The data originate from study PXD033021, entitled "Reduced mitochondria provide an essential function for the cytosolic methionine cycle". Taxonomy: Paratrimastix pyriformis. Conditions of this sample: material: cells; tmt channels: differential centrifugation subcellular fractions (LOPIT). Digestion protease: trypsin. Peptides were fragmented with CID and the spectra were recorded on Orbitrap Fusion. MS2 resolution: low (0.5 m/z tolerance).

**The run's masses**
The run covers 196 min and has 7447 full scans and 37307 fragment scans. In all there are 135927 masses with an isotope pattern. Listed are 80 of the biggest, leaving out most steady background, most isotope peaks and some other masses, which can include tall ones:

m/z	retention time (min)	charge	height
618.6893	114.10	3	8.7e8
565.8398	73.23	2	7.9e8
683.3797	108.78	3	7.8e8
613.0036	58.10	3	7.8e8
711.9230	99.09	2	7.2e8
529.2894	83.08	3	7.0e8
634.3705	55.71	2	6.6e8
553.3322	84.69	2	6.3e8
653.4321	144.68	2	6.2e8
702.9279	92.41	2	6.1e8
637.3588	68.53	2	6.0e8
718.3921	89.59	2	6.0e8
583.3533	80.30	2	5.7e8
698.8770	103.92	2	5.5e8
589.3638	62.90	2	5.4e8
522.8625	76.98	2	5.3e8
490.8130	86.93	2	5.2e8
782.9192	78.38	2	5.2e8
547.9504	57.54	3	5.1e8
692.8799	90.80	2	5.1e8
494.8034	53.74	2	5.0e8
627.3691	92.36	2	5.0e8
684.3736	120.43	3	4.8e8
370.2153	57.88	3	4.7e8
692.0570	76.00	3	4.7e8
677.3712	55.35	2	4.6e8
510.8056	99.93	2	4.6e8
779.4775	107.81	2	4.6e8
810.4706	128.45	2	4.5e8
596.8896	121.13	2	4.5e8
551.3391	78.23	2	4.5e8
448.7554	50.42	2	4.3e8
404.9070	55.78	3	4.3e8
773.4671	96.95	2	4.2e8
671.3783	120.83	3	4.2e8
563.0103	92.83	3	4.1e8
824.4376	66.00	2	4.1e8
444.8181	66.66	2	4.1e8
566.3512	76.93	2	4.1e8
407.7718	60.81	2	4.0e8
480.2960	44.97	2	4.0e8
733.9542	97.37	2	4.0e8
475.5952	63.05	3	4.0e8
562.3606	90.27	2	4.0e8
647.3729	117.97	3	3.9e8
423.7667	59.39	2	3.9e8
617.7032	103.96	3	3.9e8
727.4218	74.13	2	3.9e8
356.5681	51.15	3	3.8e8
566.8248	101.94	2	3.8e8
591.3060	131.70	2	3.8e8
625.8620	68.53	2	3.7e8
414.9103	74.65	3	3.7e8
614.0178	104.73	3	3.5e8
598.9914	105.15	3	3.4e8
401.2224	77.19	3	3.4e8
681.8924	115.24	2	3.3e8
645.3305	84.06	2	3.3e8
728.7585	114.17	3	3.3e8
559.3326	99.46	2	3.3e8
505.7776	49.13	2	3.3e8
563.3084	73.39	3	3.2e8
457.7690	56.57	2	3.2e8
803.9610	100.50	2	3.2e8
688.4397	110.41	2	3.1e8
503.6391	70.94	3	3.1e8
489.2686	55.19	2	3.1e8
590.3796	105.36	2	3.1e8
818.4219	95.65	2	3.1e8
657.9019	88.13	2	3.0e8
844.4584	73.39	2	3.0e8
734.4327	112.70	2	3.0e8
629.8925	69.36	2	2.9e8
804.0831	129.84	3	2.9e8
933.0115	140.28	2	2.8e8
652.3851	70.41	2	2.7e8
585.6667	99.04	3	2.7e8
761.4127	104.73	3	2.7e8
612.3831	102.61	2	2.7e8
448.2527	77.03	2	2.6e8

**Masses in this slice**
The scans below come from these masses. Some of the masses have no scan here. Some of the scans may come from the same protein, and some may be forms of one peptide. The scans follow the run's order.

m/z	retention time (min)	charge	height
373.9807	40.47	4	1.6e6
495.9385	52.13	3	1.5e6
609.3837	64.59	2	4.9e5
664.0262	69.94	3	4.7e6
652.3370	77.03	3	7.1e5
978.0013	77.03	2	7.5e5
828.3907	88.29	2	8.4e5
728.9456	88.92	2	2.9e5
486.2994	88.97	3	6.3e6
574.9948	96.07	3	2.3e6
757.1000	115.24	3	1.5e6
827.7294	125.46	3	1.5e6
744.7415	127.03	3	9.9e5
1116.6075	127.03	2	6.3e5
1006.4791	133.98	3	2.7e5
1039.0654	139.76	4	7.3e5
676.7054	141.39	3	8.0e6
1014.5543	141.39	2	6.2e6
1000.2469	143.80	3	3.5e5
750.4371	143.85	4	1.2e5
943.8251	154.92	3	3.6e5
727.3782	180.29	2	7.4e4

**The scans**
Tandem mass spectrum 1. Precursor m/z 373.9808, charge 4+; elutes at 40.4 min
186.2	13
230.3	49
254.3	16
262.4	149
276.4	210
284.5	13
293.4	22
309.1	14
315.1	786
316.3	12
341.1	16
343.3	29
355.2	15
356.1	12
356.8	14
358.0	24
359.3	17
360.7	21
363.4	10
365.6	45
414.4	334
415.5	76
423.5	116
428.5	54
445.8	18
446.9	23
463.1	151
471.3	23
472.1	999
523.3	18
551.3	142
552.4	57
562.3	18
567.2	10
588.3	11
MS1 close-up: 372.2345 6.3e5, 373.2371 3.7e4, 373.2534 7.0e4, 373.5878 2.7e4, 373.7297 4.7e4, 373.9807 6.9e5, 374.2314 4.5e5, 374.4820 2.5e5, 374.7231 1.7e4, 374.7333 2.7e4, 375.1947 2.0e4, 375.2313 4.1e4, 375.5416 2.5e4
Assignments: 423.5 (y5^2+), 472.1 (y6^2+), 360.7 (y7^3+), 343.3 (b1), 414.4 (b2), 551.3 (b3), 276.4 (b3^2+), 463.1 (y6-H2O^2+), 315.1 (y6^3+ or a1), 415.5 (b2 isotope), 552.4 (b3 isotope)
Peptide: (+229.16)-IAHPTRPDK(+229.16)
Posterior probability: 75%
Source protein: Ribosomal protein L15 (PAPYR_7334, A0ABQ8UDB3), if the peptide is right

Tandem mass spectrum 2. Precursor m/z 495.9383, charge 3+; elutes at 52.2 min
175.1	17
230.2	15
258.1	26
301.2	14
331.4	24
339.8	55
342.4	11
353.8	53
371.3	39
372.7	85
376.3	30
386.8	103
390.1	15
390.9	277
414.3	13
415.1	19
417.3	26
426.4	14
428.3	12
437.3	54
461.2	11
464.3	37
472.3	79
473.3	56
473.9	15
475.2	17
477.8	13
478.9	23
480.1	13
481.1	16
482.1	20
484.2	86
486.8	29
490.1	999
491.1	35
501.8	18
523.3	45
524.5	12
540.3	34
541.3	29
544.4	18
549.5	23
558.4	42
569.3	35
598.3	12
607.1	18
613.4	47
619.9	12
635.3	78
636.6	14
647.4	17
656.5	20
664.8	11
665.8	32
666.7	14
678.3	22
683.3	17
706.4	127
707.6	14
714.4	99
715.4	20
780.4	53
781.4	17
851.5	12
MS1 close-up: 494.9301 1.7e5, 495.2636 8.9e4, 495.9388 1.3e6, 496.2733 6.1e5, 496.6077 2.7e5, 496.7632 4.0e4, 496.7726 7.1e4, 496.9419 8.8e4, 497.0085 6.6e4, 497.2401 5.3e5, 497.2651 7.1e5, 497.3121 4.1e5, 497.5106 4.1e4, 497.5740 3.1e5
Assignments: 371.3 (y3), 484.2 (y4), 613.4 (y5), 714.4 (y6), 472.3 (b2), 635.3 (b3), 386.8 (b4^2+), 437.3 (b5^2+), 558.4 (b7^2+), 417.3 (y7-H2O^2+), 490.1 (parent-H2O^3+), 715.4 (y6 isotope)
Peptide: (+229.16)-NQYHTEIPVR
Posterior probability: 99%
Source protein: Proteasome subunit alpha type-3 (PAPYR_10612, A0ABQ8U9T7)

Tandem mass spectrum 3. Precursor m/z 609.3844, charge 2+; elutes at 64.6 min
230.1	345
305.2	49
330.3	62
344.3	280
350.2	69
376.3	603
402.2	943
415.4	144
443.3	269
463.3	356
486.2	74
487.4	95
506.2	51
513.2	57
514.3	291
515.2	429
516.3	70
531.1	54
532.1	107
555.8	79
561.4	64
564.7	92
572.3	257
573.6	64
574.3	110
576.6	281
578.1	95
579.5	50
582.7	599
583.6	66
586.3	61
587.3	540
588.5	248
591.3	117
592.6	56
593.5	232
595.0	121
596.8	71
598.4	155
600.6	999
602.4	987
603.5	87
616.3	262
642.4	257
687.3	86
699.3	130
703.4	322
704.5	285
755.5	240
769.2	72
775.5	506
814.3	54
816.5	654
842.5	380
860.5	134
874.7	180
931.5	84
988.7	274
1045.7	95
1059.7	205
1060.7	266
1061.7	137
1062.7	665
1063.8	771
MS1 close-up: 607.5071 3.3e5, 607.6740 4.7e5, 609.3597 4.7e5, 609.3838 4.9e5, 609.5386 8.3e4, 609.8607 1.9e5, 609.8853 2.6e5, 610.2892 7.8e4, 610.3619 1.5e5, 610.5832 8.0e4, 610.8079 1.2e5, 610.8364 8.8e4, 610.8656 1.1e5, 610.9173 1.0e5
Assignments: 376.3 (y1), 463.3 (y2), 704.5 (y4), 775.5 (y5), 874.7 (y6), 344.3 (b1), 443.3 (b2), 514.3 (b3), 642.4 (b4), 755.5 (b5), 842.5 (b6), 415.4 (a2), 486.2 (a3), 600.6 (parent-H2O^2+)
Peptide: (+229.16)-NVAQISK(+229.16)
Posterior probability: 99%
Source protein: Uncharacterized protein (PAPYR_12262, A0ABQ8U5T9)

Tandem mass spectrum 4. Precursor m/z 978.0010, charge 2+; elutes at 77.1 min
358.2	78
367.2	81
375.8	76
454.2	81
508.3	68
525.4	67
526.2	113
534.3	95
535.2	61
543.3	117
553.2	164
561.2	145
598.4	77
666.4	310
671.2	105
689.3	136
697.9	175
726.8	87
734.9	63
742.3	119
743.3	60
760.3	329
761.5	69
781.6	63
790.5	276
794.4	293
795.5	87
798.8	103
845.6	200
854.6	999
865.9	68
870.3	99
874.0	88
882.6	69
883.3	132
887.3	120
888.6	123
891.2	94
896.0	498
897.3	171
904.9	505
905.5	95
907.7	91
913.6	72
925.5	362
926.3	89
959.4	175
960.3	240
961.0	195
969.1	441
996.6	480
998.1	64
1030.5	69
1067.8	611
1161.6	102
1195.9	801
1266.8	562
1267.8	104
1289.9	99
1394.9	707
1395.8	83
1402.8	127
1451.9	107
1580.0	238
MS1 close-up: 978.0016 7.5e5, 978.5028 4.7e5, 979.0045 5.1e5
Assignments: 561.2 (y5), 689.3 (y6), 760.3 (y7), 888.6 (y8), 959.4 (y9), 1030.5 (y10), 1161.6 (y11), 1402.8 (y13), 367.2 (b1), 454.2 (b2), 553.2 (b3), 666.4 (b4), 794.4 (b5), 925.5 (b6), 996.6 (b7), 1067.8 (b8), 534.3 (b8^2+), 1195.9 (b9), 598.4 (b9^2+), 1266.8 (b10), 1394.9 (b11), 697.9 (b11^2+), 1451.9 (b12), 1580.0 (b13), 790.5 (b13^2+), 854.6 (b14^2+), 904.9 (b15^2+), 358.2 (y3-H2O), 543.3 (y5-H2O), 671.2 (y6-H2O), 742.3 (y7-H2O), 525.4 (a3), 969.1 (parent-H2O^2+), 761.5 (y7 isotope), 795.5 (b5 isotope), 926.3 (b6 isotope), 1267.8 (b10 isotope), 1395.8 (b11 isotope)
Peptide: (+229.16)-HSVLQMAAQAQGQQTQ
Posterior probability: 99%
Source protein: Replication factor C subunit 5 (PAPYR_3761, A0ABQ8ULH6)

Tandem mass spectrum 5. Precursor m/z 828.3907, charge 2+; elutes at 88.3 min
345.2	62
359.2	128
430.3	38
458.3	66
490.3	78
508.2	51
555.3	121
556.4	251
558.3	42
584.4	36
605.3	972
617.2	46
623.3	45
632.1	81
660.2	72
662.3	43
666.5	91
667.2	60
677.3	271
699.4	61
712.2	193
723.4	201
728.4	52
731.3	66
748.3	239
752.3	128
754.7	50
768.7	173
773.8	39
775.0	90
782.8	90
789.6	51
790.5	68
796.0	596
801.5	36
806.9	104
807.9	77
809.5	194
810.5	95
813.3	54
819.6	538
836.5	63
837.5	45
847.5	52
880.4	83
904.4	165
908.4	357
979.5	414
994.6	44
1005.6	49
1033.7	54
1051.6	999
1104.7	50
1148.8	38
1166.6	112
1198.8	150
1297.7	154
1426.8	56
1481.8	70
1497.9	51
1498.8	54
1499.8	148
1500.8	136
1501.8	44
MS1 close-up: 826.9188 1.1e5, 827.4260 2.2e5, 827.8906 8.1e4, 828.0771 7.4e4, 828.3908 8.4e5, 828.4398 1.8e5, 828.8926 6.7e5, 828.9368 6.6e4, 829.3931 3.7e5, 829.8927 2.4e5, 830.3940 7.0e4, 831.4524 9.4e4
Assignments: 677.3 (y6), 748.3 (y7), 847.5 (y8), 904.4 (y9), 1051.6 (y10), 1166.6 (y11), 1297.7 (y12), 359.2 (b1), 490.3 (b2), 605.3 (b3), 752.3 (b4), 809.5 (b5), 908.4 (b6), 979.5 (b7), 1481.8 (b12), 660.2 (y6-NH3), 731.3 (y7-NH3), 880.4 (a6), 819.6 (parent-H2O^2+), 810.5 (b5 isotope)
Peptide: (+229.16)-EMDFGVAPSSAC(+57.02)R
Posterior probability: 99%
Source protein: Uncharacterized protein (PAPYR_12262, A0ABQ8U5T9)

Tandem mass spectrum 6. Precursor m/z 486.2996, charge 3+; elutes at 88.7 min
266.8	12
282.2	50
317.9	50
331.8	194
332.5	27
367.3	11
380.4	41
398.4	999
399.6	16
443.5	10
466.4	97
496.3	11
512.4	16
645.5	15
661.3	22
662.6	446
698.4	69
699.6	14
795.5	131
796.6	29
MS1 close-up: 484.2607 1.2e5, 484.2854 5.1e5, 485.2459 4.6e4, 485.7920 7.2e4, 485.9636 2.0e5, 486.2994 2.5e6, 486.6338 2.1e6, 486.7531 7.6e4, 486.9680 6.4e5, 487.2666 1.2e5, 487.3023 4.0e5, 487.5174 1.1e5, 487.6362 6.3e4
Assignments: 698.4 (y6), 795.5 (y7), 398.4 (y7^2+), 367.3 (b1), 466.4 (b2), 282.2 (b3^2+), 662.6 (b4), 331.8 (b4^2+), 380.4 (b5^2+), 699.6 (y6 isotope), 796.6 (y7 isotope)
Peptide: (+229.16)-HVPVPPELLAR
Posterior probability: 99%
Source protein: Proteasome subunit alpha type-3 (PAPYR_10612, A0ABQ8U9T7)

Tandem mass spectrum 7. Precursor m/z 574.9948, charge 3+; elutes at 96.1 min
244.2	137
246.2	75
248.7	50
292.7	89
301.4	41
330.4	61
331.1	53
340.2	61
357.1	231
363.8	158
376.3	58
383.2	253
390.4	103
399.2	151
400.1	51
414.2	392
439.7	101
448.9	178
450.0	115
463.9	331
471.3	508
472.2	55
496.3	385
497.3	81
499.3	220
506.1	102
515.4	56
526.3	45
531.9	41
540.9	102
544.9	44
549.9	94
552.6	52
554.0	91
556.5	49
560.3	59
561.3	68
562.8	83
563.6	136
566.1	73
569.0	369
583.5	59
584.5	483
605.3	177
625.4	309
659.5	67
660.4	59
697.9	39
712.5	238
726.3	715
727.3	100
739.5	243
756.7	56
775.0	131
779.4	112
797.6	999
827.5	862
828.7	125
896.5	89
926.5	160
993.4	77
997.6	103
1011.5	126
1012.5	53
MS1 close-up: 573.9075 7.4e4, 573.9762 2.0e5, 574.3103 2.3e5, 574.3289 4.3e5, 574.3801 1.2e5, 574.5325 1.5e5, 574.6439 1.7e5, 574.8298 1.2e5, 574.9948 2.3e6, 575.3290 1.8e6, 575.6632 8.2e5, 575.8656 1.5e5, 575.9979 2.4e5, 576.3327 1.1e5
Assignments: 246.2 (y2), 383.2 (y3), 496.3 (y4), 248.7 (y4^2+), 625.4 (y5), 726.3 (y6), 363.8 (y6^2+), 797.6 (y7), 399.2 (y7^2+), 896.5 (y8), 448.9 (y8^2+), 1011.5 (y9), 471.3 (b3), 584.5 (b4), 712.5 (b5), 827.5 (b6), 414.2 (b6^2+), 926.5 (b7), 463.9 (b7^2+), 997.6 (b8), 499.3 (b8^2+), 549.9 (b9^2+), 739.5 (b12^2+), 775.0 (b13^2+), 390.4 (y7-H2O^2+), 439.7 (y8-H2O^2+), 561.3 (y10-H2O^2+), 540.9 (b9-H2O^2+), 605.3 (b10-H2O^2+), 569.0 (parent-H2O^3+), 472.2 (b3 isotope), 497.3 (y4 isotope), 727.3 (y6 isotope), 1012.5 (y9 isotope)
Peptide: (+229.16)-GLALQDVATEIHAR
Posterior probability: 99%
Source protein: Replication factor C subunit 5 (PAPYR_3761, A0ABQ8ULH6)

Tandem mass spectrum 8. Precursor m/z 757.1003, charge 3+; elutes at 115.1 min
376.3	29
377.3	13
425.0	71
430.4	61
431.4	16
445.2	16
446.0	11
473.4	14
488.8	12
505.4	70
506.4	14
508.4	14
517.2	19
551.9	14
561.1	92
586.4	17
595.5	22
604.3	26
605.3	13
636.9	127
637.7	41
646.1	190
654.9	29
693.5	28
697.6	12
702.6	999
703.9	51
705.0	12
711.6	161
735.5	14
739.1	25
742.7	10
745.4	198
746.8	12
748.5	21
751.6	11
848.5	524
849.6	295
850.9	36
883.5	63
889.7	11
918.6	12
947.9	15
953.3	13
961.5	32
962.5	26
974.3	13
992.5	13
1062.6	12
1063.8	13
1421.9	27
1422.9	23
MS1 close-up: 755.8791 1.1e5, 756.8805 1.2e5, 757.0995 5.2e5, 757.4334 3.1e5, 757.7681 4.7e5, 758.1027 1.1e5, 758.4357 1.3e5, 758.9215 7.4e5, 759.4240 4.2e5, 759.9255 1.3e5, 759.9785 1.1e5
Assignments: 376.3 (y1), 505.4 (y2), 848.5 (y5), 425.0 (y5^2+), 961.5 (y6), 430.4 (b2), 561.1 (b10^2+), 654.9 (b12^2+), 1421.9 (b13), 711.6 (b13^2+), 595.5 (b11-H2O^2+), 646.1 (b12-H2O^2+), 702.6 (b13-H2O^2+), 693.5 (a5), 431.4 (b2 isotope), 506.4 (y2 isotope), 849.6 (y5 isotope), 1422.9 (b13 isotope)
Peptide: (+229.16)-TVPPPPASGSSTLPFVEK(+229.16)
Posterior probability: 99%
Source protein: Replication factor C subunit 5 (PAPYR_3761, A0ABQ8ULH6)

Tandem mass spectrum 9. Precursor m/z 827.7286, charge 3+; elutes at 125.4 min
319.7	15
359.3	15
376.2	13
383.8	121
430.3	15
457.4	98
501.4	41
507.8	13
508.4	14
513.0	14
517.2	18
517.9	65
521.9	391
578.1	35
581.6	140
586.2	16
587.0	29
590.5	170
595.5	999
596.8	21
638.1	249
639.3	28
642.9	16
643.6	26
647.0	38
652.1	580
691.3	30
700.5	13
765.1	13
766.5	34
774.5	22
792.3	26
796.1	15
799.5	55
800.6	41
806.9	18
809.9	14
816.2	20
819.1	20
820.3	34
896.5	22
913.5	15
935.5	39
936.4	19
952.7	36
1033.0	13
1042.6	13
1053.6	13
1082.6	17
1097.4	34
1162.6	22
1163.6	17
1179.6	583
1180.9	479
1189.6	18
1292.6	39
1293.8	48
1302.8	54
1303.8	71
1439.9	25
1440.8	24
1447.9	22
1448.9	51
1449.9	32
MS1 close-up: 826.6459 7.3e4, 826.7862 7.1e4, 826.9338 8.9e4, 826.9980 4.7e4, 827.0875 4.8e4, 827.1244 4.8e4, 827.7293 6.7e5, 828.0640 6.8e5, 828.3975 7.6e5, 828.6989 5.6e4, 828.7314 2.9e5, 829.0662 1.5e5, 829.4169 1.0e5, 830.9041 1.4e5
Assignments: 578.1 (y4), 691.3 (y5), 820.3 (y6), 935.5 (y7), 1179.6 (y9), 590.5 (y9^2+), 1292.6 (y10), 647.0 (y10^2+), 1439.9 (y11), 359.3 (b1), 430.3 (b2), 501.4 (b3), 766.5 (b5), 383.8 (b5^2+), 457.4 (b6^2+), 1042.6 (b7), 521.9 (b7^2+), 1189.6 (b8), 595.5 (b8^2+), 1302.8 (b9), 652.1 (b9^2+), 952.7 (b14^2+), 1162.6 (y9-NH3), 581.6 (y9-H2O^2+), 638.1 (y10-H2O^2+), 936.4 (y7 isotope), 1163.6 (y9-NH3 isotope), 1440.8 (y11 isotope)
Peptide: (+229.16)-EAAHQFEFLPFDELC(+57.02)ENR
Posterior probability: 99%
Source protein: Cell surface protein (PAPYR_6974, A0ABQ8UHX6)

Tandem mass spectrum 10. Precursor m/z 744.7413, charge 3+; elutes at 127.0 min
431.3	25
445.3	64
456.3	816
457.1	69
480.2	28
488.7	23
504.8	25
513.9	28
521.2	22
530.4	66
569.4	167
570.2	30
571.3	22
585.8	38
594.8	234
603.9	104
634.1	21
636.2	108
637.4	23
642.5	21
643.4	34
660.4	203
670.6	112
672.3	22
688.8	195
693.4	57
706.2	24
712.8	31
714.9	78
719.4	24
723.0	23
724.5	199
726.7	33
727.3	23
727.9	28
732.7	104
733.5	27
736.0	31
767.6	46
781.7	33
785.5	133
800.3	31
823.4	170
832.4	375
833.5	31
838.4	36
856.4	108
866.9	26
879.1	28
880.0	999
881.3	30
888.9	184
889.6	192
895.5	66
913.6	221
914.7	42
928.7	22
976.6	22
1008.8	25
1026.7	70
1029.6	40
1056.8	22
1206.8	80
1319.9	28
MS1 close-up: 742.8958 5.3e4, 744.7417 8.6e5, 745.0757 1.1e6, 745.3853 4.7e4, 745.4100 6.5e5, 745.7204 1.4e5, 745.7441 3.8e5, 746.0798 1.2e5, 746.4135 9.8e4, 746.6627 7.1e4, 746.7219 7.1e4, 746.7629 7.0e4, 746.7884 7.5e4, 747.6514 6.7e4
Assignments: 456.3 (y4), 569.4 (y5), 670.6 (y6), 785.5 (y7), 856.4 (y8), 913.6 (y9), 1026.7 (y10), 513.9 (y10^2+), 480.2 (b2), 636.2 (b4), 693.4 (b5), 889.6 (b7), 976.6 (b8), 1206.8 (b10), 603.9 (b10^2+), 1319.9 (b11), 660.4 (b11^2+), 688.8 (b12^2+), 724.5 (b13^2+), 832.4 (b15^2+), 888.9 (b16^2+), 1029.6 (b19^2+), 767.6 (y7-H2O), 895.5 (y9-H2O), 594.8 (b10-H2O^2+), 823.4 (b15-H2O^2+), 880.0 (b16-H2O^2+), 457.1 (y4 isotope), 570.2 (y5 isotope), 637.4 (b4 isotope), 914.7 (y9 isotope)
Peptide: (+229.16)-SYGVGPVSTELGADTLPLAR
Posterior probability: 99%
Source protein: Uncharacterized protein (PAPYR_12262, A0ABQ8U5T9)

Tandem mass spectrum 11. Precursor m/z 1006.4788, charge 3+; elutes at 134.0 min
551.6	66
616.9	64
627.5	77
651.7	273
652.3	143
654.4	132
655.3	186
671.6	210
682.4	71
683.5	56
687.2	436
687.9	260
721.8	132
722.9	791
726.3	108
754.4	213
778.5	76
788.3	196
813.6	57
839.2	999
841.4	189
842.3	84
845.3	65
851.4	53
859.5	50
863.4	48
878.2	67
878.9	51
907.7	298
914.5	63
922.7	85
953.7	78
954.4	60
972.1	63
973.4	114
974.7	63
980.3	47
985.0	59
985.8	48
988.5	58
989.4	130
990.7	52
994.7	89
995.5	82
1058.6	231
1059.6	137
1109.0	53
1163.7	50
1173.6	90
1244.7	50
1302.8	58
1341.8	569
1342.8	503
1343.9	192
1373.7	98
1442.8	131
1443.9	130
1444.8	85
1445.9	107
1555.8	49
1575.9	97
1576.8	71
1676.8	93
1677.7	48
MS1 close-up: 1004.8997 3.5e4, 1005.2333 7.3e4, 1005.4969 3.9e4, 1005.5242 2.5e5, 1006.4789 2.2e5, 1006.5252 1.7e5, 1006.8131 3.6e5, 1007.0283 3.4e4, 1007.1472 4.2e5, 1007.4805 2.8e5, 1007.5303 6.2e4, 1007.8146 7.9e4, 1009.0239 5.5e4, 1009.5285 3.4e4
Assignments: 1058.6 (y9), 1173.6 (y10), 1244.7 (y11), 1341.8 (y12), 671.6 (y12^2+), 1442.8 (y13), 721.8 (y13^2+), 682.4 (b4), 973.4 (b6), 1302.8 (b9), 1373.7 (b10), 722.9 (b11^2+), 1575.9 (b12), 788.3 (b12^2+), 1676.8 (b13), 839.2 (b13^2+), 1555.8 (y14-H2O), 778.5 (y14-H2O^2+), 654.4 (a4), 1059.6 (y9 isotope), 1342.8 (y12 isotope), 1443.9 (y13 isotope), 1576.8 (b12 isotope), 1677.7 (b13 isotope)
Peptide: (+229.16)-FAAYYQEEAAAMTPADPVMQEEVAR
Posterior probability: 90%
Source protein: Cell surface protein (PAPYR_6974, A0ABQ8UHX6)

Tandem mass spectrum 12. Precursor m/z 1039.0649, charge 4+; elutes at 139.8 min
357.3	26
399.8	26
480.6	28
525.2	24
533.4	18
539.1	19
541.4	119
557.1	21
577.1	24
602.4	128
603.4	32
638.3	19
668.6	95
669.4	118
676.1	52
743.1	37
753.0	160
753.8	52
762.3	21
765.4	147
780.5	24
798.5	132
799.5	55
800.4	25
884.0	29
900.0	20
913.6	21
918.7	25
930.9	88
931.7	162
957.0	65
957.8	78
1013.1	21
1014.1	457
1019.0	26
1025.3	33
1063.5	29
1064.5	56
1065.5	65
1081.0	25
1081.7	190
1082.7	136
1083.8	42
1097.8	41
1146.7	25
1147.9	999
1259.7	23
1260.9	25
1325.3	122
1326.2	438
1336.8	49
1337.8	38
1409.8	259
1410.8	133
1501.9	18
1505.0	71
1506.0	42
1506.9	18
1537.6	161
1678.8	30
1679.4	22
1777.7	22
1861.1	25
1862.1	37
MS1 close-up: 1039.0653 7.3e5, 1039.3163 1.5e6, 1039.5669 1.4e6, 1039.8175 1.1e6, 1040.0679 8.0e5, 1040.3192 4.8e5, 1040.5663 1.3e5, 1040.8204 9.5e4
Assignments: 602.4 (y3), 798.5 (y5), 399.8 (y5^2+), 913.6 (y6), 1081.7 (y8), 541.4 (y8^2+), 577.1 (y9^2+), 1336.8 (y11), 1505.0 (y13), 753.0 (y13^2+), 1861.1 (y16), 930.9 (y16^2+), 743.1 (b10^2+), 957.0 (b14^2+), 1097.8 (b17^2+), 1325.3 (b21^2+), 780.5 (y5-H2O), 1326.2 (y24-H2O^2+), 603.4 (y3 isotope), 1082.7 (y8 isotope), 1506.0 (y13 isotope)
Peptide: (+229.16)-K(+229.16)ADADVPVTEIAEDIPAVPC(+57.02)VPAPSAPADPVPEK(+229.16)
Posterior probability: 90%
Source protein: protein-tyrosine-phosphatase (PAPYR_2310, A0ABQ8UQ43)

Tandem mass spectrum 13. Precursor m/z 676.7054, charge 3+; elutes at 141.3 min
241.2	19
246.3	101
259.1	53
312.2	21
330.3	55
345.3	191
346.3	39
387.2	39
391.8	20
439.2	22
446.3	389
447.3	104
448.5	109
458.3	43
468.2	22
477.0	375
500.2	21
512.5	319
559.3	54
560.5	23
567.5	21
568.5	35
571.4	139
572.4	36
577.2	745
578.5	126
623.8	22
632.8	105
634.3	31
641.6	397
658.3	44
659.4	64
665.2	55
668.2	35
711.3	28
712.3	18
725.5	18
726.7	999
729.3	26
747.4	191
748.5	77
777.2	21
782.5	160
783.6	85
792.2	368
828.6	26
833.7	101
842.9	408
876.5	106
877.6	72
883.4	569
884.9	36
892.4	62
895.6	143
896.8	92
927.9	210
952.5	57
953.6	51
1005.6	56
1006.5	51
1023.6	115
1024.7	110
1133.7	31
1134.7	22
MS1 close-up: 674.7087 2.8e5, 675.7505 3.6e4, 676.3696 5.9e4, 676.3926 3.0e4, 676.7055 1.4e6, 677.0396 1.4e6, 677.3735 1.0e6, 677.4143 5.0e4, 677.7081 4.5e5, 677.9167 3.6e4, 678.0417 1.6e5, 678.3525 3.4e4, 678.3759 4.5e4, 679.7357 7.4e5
Assignments: 246.3 (y2), 345.3 (y3), 446.3 (y4), 747.4 (y7), 876.5 (y8), 1133.7 (y11), 567.5 (y11^2+), 623.8 (y12^2+), 458.3 (b2), 571.4 (b3), 782.5 (b5), 895.6 (b6), 448.5 (b6^2+), 952.5 (b7), 477.0 (b7^2+), 1023.6 (b8), 512.5 (b8^2+), 641.6 (b10^2+), 726.7 (b12^2+), 792.2 (b13^2+), 842.9 (b14^2+), 927.9 (b16^2+), 559.3 (y5-H2O), 658.3 (y6-H2O), 659.4 (y6-NH3), 833.7 (b14-H2O^2+), 577.2 (y5 or b9^2+), 447.3 (y4 isotope), 572.4 (b3 isotope), 748.5 (y7 isotope), 783.6 (b5 isotope), 896.8 (b6 isotope)
Peptide: (+229.16)-LDLPNLGAEEAVMTVAR
Posterior probability: 99%
Source protein: Proteasome subunit alpha type-3 (PAPYR_10612, A0ABQ8U9T7)

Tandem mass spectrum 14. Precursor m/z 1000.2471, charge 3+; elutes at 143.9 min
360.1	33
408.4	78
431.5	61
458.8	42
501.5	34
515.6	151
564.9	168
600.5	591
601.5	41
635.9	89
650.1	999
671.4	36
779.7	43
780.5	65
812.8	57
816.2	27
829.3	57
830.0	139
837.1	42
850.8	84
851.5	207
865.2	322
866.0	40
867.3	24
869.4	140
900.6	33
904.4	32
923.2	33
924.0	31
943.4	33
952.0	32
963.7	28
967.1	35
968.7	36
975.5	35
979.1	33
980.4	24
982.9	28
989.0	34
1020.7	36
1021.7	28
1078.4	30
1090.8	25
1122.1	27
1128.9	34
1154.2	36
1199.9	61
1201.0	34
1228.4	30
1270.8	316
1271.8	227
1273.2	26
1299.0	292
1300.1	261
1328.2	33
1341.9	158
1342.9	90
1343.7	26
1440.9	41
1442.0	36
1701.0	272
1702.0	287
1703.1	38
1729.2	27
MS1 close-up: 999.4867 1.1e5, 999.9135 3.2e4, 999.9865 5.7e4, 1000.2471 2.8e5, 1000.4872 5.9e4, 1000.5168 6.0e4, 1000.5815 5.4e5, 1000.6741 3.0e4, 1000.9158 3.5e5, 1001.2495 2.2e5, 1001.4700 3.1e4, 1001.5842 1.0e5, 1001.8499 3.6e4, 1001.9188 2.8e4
Assignments: 1270.8 (y12), 635.9 (y12^2+), 1341.9 (y13), 1440.9 (y14), 1701.0 (y16), 850.8 (y16^2+), 900.6 (y17^2+), 408.4 (b3^2+), 515.6 (b5^2+), 1128.9 (b6), 564.9 (b6^2+), 1199.9 (b7), 600.5 (b7^2+), 1299.0 (b8), 650.1 (b8^2+), 1729.2 (b12), 865.2 (b12^2+), 1201.0 (b7 isotope), 1271.8 (y12 isotope), 1300.1 (b8 isotope), 1342.9 (y13 isotope), 1442.0 (y14 isotope), 1702.0 (y16 isotope)
Peptide: (+229.16)-IK(+229.16)DTLVAVPYVAPTEADVLLAEGR
Posterior probability: 99%
Source protein: Cell surface protein (PAPYR_6974, A0ABQ8UHX6)

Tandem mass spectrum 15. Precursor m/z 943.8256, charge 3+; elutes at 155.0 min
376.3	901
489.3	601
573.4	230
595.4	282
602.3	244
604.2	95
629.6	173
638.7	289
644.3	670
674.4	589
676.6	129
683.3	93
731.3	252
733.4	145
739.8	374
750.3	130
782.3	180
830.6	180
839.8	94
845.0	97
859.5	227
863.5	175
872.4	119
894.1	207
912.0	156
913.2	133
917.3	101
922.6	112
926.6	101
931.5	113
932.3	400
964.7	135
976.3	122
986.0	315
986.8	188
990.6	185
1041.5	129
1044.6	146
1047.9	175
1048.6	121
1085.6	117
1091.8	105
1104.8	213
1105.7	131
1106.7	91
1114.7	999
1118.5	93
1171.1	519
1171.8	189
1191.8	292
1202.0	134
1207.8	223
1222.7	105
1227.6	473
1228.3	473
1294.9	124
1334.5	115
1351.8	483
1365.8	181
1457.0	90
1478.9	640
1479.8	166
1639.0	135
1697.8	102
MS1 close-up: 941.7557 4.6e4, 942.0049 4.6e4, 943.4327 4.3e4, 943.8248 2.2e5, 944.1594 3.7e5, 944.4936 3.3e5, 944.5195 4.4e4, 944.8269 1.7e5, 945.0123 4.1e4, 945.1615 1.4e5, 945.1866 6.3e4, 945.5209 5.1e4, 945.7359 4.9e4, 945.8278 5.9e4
Assignments: 376.3 (y1), 489.3 (y2), 602.3 (y3), 859.5 (y5), 990.6 (y6), 1104.8 (y7), 1191.8 (y8), 1351.8 (y9), 676.6 (y9^2+), 573.4 (b3), 644.3 (b4), 872.4 (b6), 1044.6 (b8), 1207.8 (b9), 1365.8 (b11), 683.3 (b11^2+), 1478.9 (b12), 739.8 (b12^2+), 1639.0 (b13), 863.5 (b14^2+), 986.0 (b16^2+), 1114.7 (b18^2+), 1171.1 (b19^2+), 1227.6 (b20^2+), 674.4 (b11-H2O^2+), 1105.7 (y7 isotope), 1479.8 (b12 isotope)
Peptide: (+229.16)-TELAPMATYSAIC(+57.02)SNMQEILK(+229.16)
Posterior probability: 99%
Source protein: BAR domain-containing protein (PAPYR_800, A0ABQ8UUI1)

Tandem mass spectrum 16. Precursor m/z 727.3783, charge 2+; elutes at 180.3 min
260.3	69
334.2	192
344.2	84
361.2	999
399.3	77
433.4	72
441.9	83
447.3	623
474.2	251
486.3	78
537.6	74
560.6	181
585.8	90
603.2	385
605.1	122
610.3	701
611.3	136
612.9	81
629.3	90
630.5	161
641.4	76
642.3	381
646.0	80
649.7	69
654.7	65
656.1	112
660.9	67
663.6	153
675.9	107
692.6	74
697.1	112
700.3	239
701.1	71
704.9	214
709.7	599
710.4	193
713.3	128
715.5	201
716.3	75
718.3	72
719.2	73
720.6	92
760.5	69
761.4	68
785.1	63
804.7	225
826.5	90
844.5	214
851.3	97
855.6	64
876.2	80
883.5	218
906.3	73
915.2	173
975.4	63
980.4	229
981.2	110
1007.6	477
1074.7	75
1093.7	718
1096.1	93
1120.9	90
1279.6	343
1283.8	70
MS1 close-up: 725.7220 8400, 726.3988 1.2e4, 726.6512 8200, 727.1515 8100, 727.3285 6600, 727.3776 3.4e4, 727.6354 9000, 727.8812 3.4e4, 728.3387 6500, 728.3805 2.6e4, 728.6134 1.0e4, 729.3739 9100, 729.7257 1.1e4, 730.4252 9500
Assignments: 361.2 (y2), 474.2 (y3), 603.2 (y4), 844.5 (y6), 1007.6 (y7), 1283.8 (y9), 642.3 (y9^2+), 334.2 (b3), 447.3 (b4), 610.3 (b5), 980.4 (b8), 1093.7 (b9), 1279.6 (b10), 344.2 (y2-NH3), 713.3 (y5-H2O), 826.5 (y6-H2O), 718.3 (parent-H2O^2+), 611.3 (b5 isotope)
Peptide: (+42.01)-GAYLYLQELWR
Posterior probability: 99%
Source protein: Ribosomal protein L15 (PAPYR_7334, A0ABQ8UDB3)

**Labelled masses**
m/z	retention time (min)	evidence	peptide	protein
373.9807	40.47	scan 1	(+229.16)-IAHPTRPDK(+229.16) (uncertain)	Ribosomal protein L15 (A0ABQ8UDB3), if the peptide is right
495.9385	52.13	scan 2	(+229.16)-NQYHTEIPVR	Proteasome subunit alpha type-3 (A0ABQ8U9T7)
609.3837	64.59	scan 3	(+229.16)-NVAQISK(+229.16)	Uncharacterized protein (A0ABQ8U5T9)
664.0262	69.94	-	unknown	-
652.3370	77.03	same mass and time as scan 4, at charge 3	(+229.16)-HSVLQMAAQAQGQQTQ	Replication factor C subunit 5 (A0ABQ8ULH6)
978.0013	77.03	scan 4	(+229.16)-HSVLQMAAQAQGQQTQ	Replication factor C subunit 5 (A0ABQ8ULH6)
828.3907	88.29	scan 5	(+229.16)-EMDFGVAPSSAC(+57.02)R	Uncharacterized protein (A0ABQ8U5T9)
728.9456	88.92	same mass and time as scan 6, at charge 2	(+229.16)-HVPVPPELLAR	Proteasome subunit alpha type-3 (A0ABQ8U9T7)
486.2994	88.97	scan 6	(+229.16)-HVPVPPELLAR	Proteasome subunit alpha type-3 (A0ABQ8U9T7)
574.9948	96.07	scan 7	(+229.16)-GLALQDVATEIHAR	Replication factor C subunit 5 (A0ABQ8ULH6)
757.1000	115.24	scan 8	(+229.16)-TVPPPPASGSSTLPFVEK(+229.16)	Replication factor C subunit 5 (A0ABQ8ULH6)
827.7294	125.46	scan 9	(+229.16)-EAAHQFEFLPFDELC(+57.02)ENR	Cell surface protein (A0ABQ8UHX6)
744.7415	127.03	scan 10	(+229.16)-SYGVGPVSTELGADTLPLAR	Uncharacterized protein (A0ABQ8U5T9)
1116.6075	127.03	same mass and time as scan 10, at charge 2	(+229.16)-SYGVGPVSTELGADTLPLAR	Uncharacterized protein (A0ABQ8U5T9)
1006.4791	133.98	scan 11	(+229.16)-FAAYYQEEAAAMTPADPVMQEEVAR	Cell surface protein (A0ABQ8UHX6)
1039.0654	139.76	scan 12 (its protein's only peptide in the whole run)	(+229.16)-K(+229.16)ADADVPVTEIAEDIPAVPC(+57.02)VPAPSAPADPVPEK(+229.16)	protein-tyrosine-phosphatase (A0ABQ8UQ43) (rests on one peptide)
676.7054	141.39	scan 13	(+229.16)-LDLPNLGAEEAVMTVAR	Proteasome subunit alpha type-3 (A0ABQ8U9T7)
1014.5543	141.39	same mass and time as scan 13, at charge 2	(+229.16)-LDLPNLGAEEAVMTVAR	Proteasome subunit alpha type-3 (A0ABQ8U9T7)
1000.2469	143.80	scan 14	(+229.16)-IK(+229.16)DTLVAVPYVAPTEADVLLAEGR	Cell surface protein (A0ABQ8UHX6)
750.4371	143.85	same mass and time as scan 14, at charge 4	(+229.16)-IK(+229.16)DTLVAVPYVAPTEADVLLAEGR	Cell surface protein (A0ABQ8UHX6)
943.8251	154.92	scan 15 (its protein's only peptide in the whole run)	(+229.16)-TELAPMATYSAIC(+57.02)SNMQEILK(+229.16)	BAR domain-containing protein (A0ABQ8UUI1) (rests on one peptide)
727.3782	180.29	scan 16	(+42.01)-GAYLYLQELWR	Ribosomal protein L15 (A0ABQ8UDB3)

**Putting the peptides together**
- Scans 2, 6 and 13: 3 peptides of Proteasome subunit alpha type-3 (PAPYR_10612, A0ABQ8U9T7). These scans cover residues 101-110, 181-197 and 226-236 of its 251 residues.
- Scans 3, 5 and 10: 3 peptides of Uncharacterized protein (PAPYR_12262, A0ABQ8U5T9). These scans cover residues 40-46, 53-72 and 278-290 of its 366 residues.
- Scans 4, 7 and 8: 3 peptides of Replication factor C subunit 5 (PAPYR_3761, A0ABQ8ULH6). These scans cover residues 32-49, 300-313 and 360-375 of its 375 residues.
- Scans 9, 11 and 14: 3 peptides of Cell surface protein (PAPYR_6974, A0ABQ8UHX6). These scans cover residues 217-234, 685-708 and 743-767 of its 857 residues.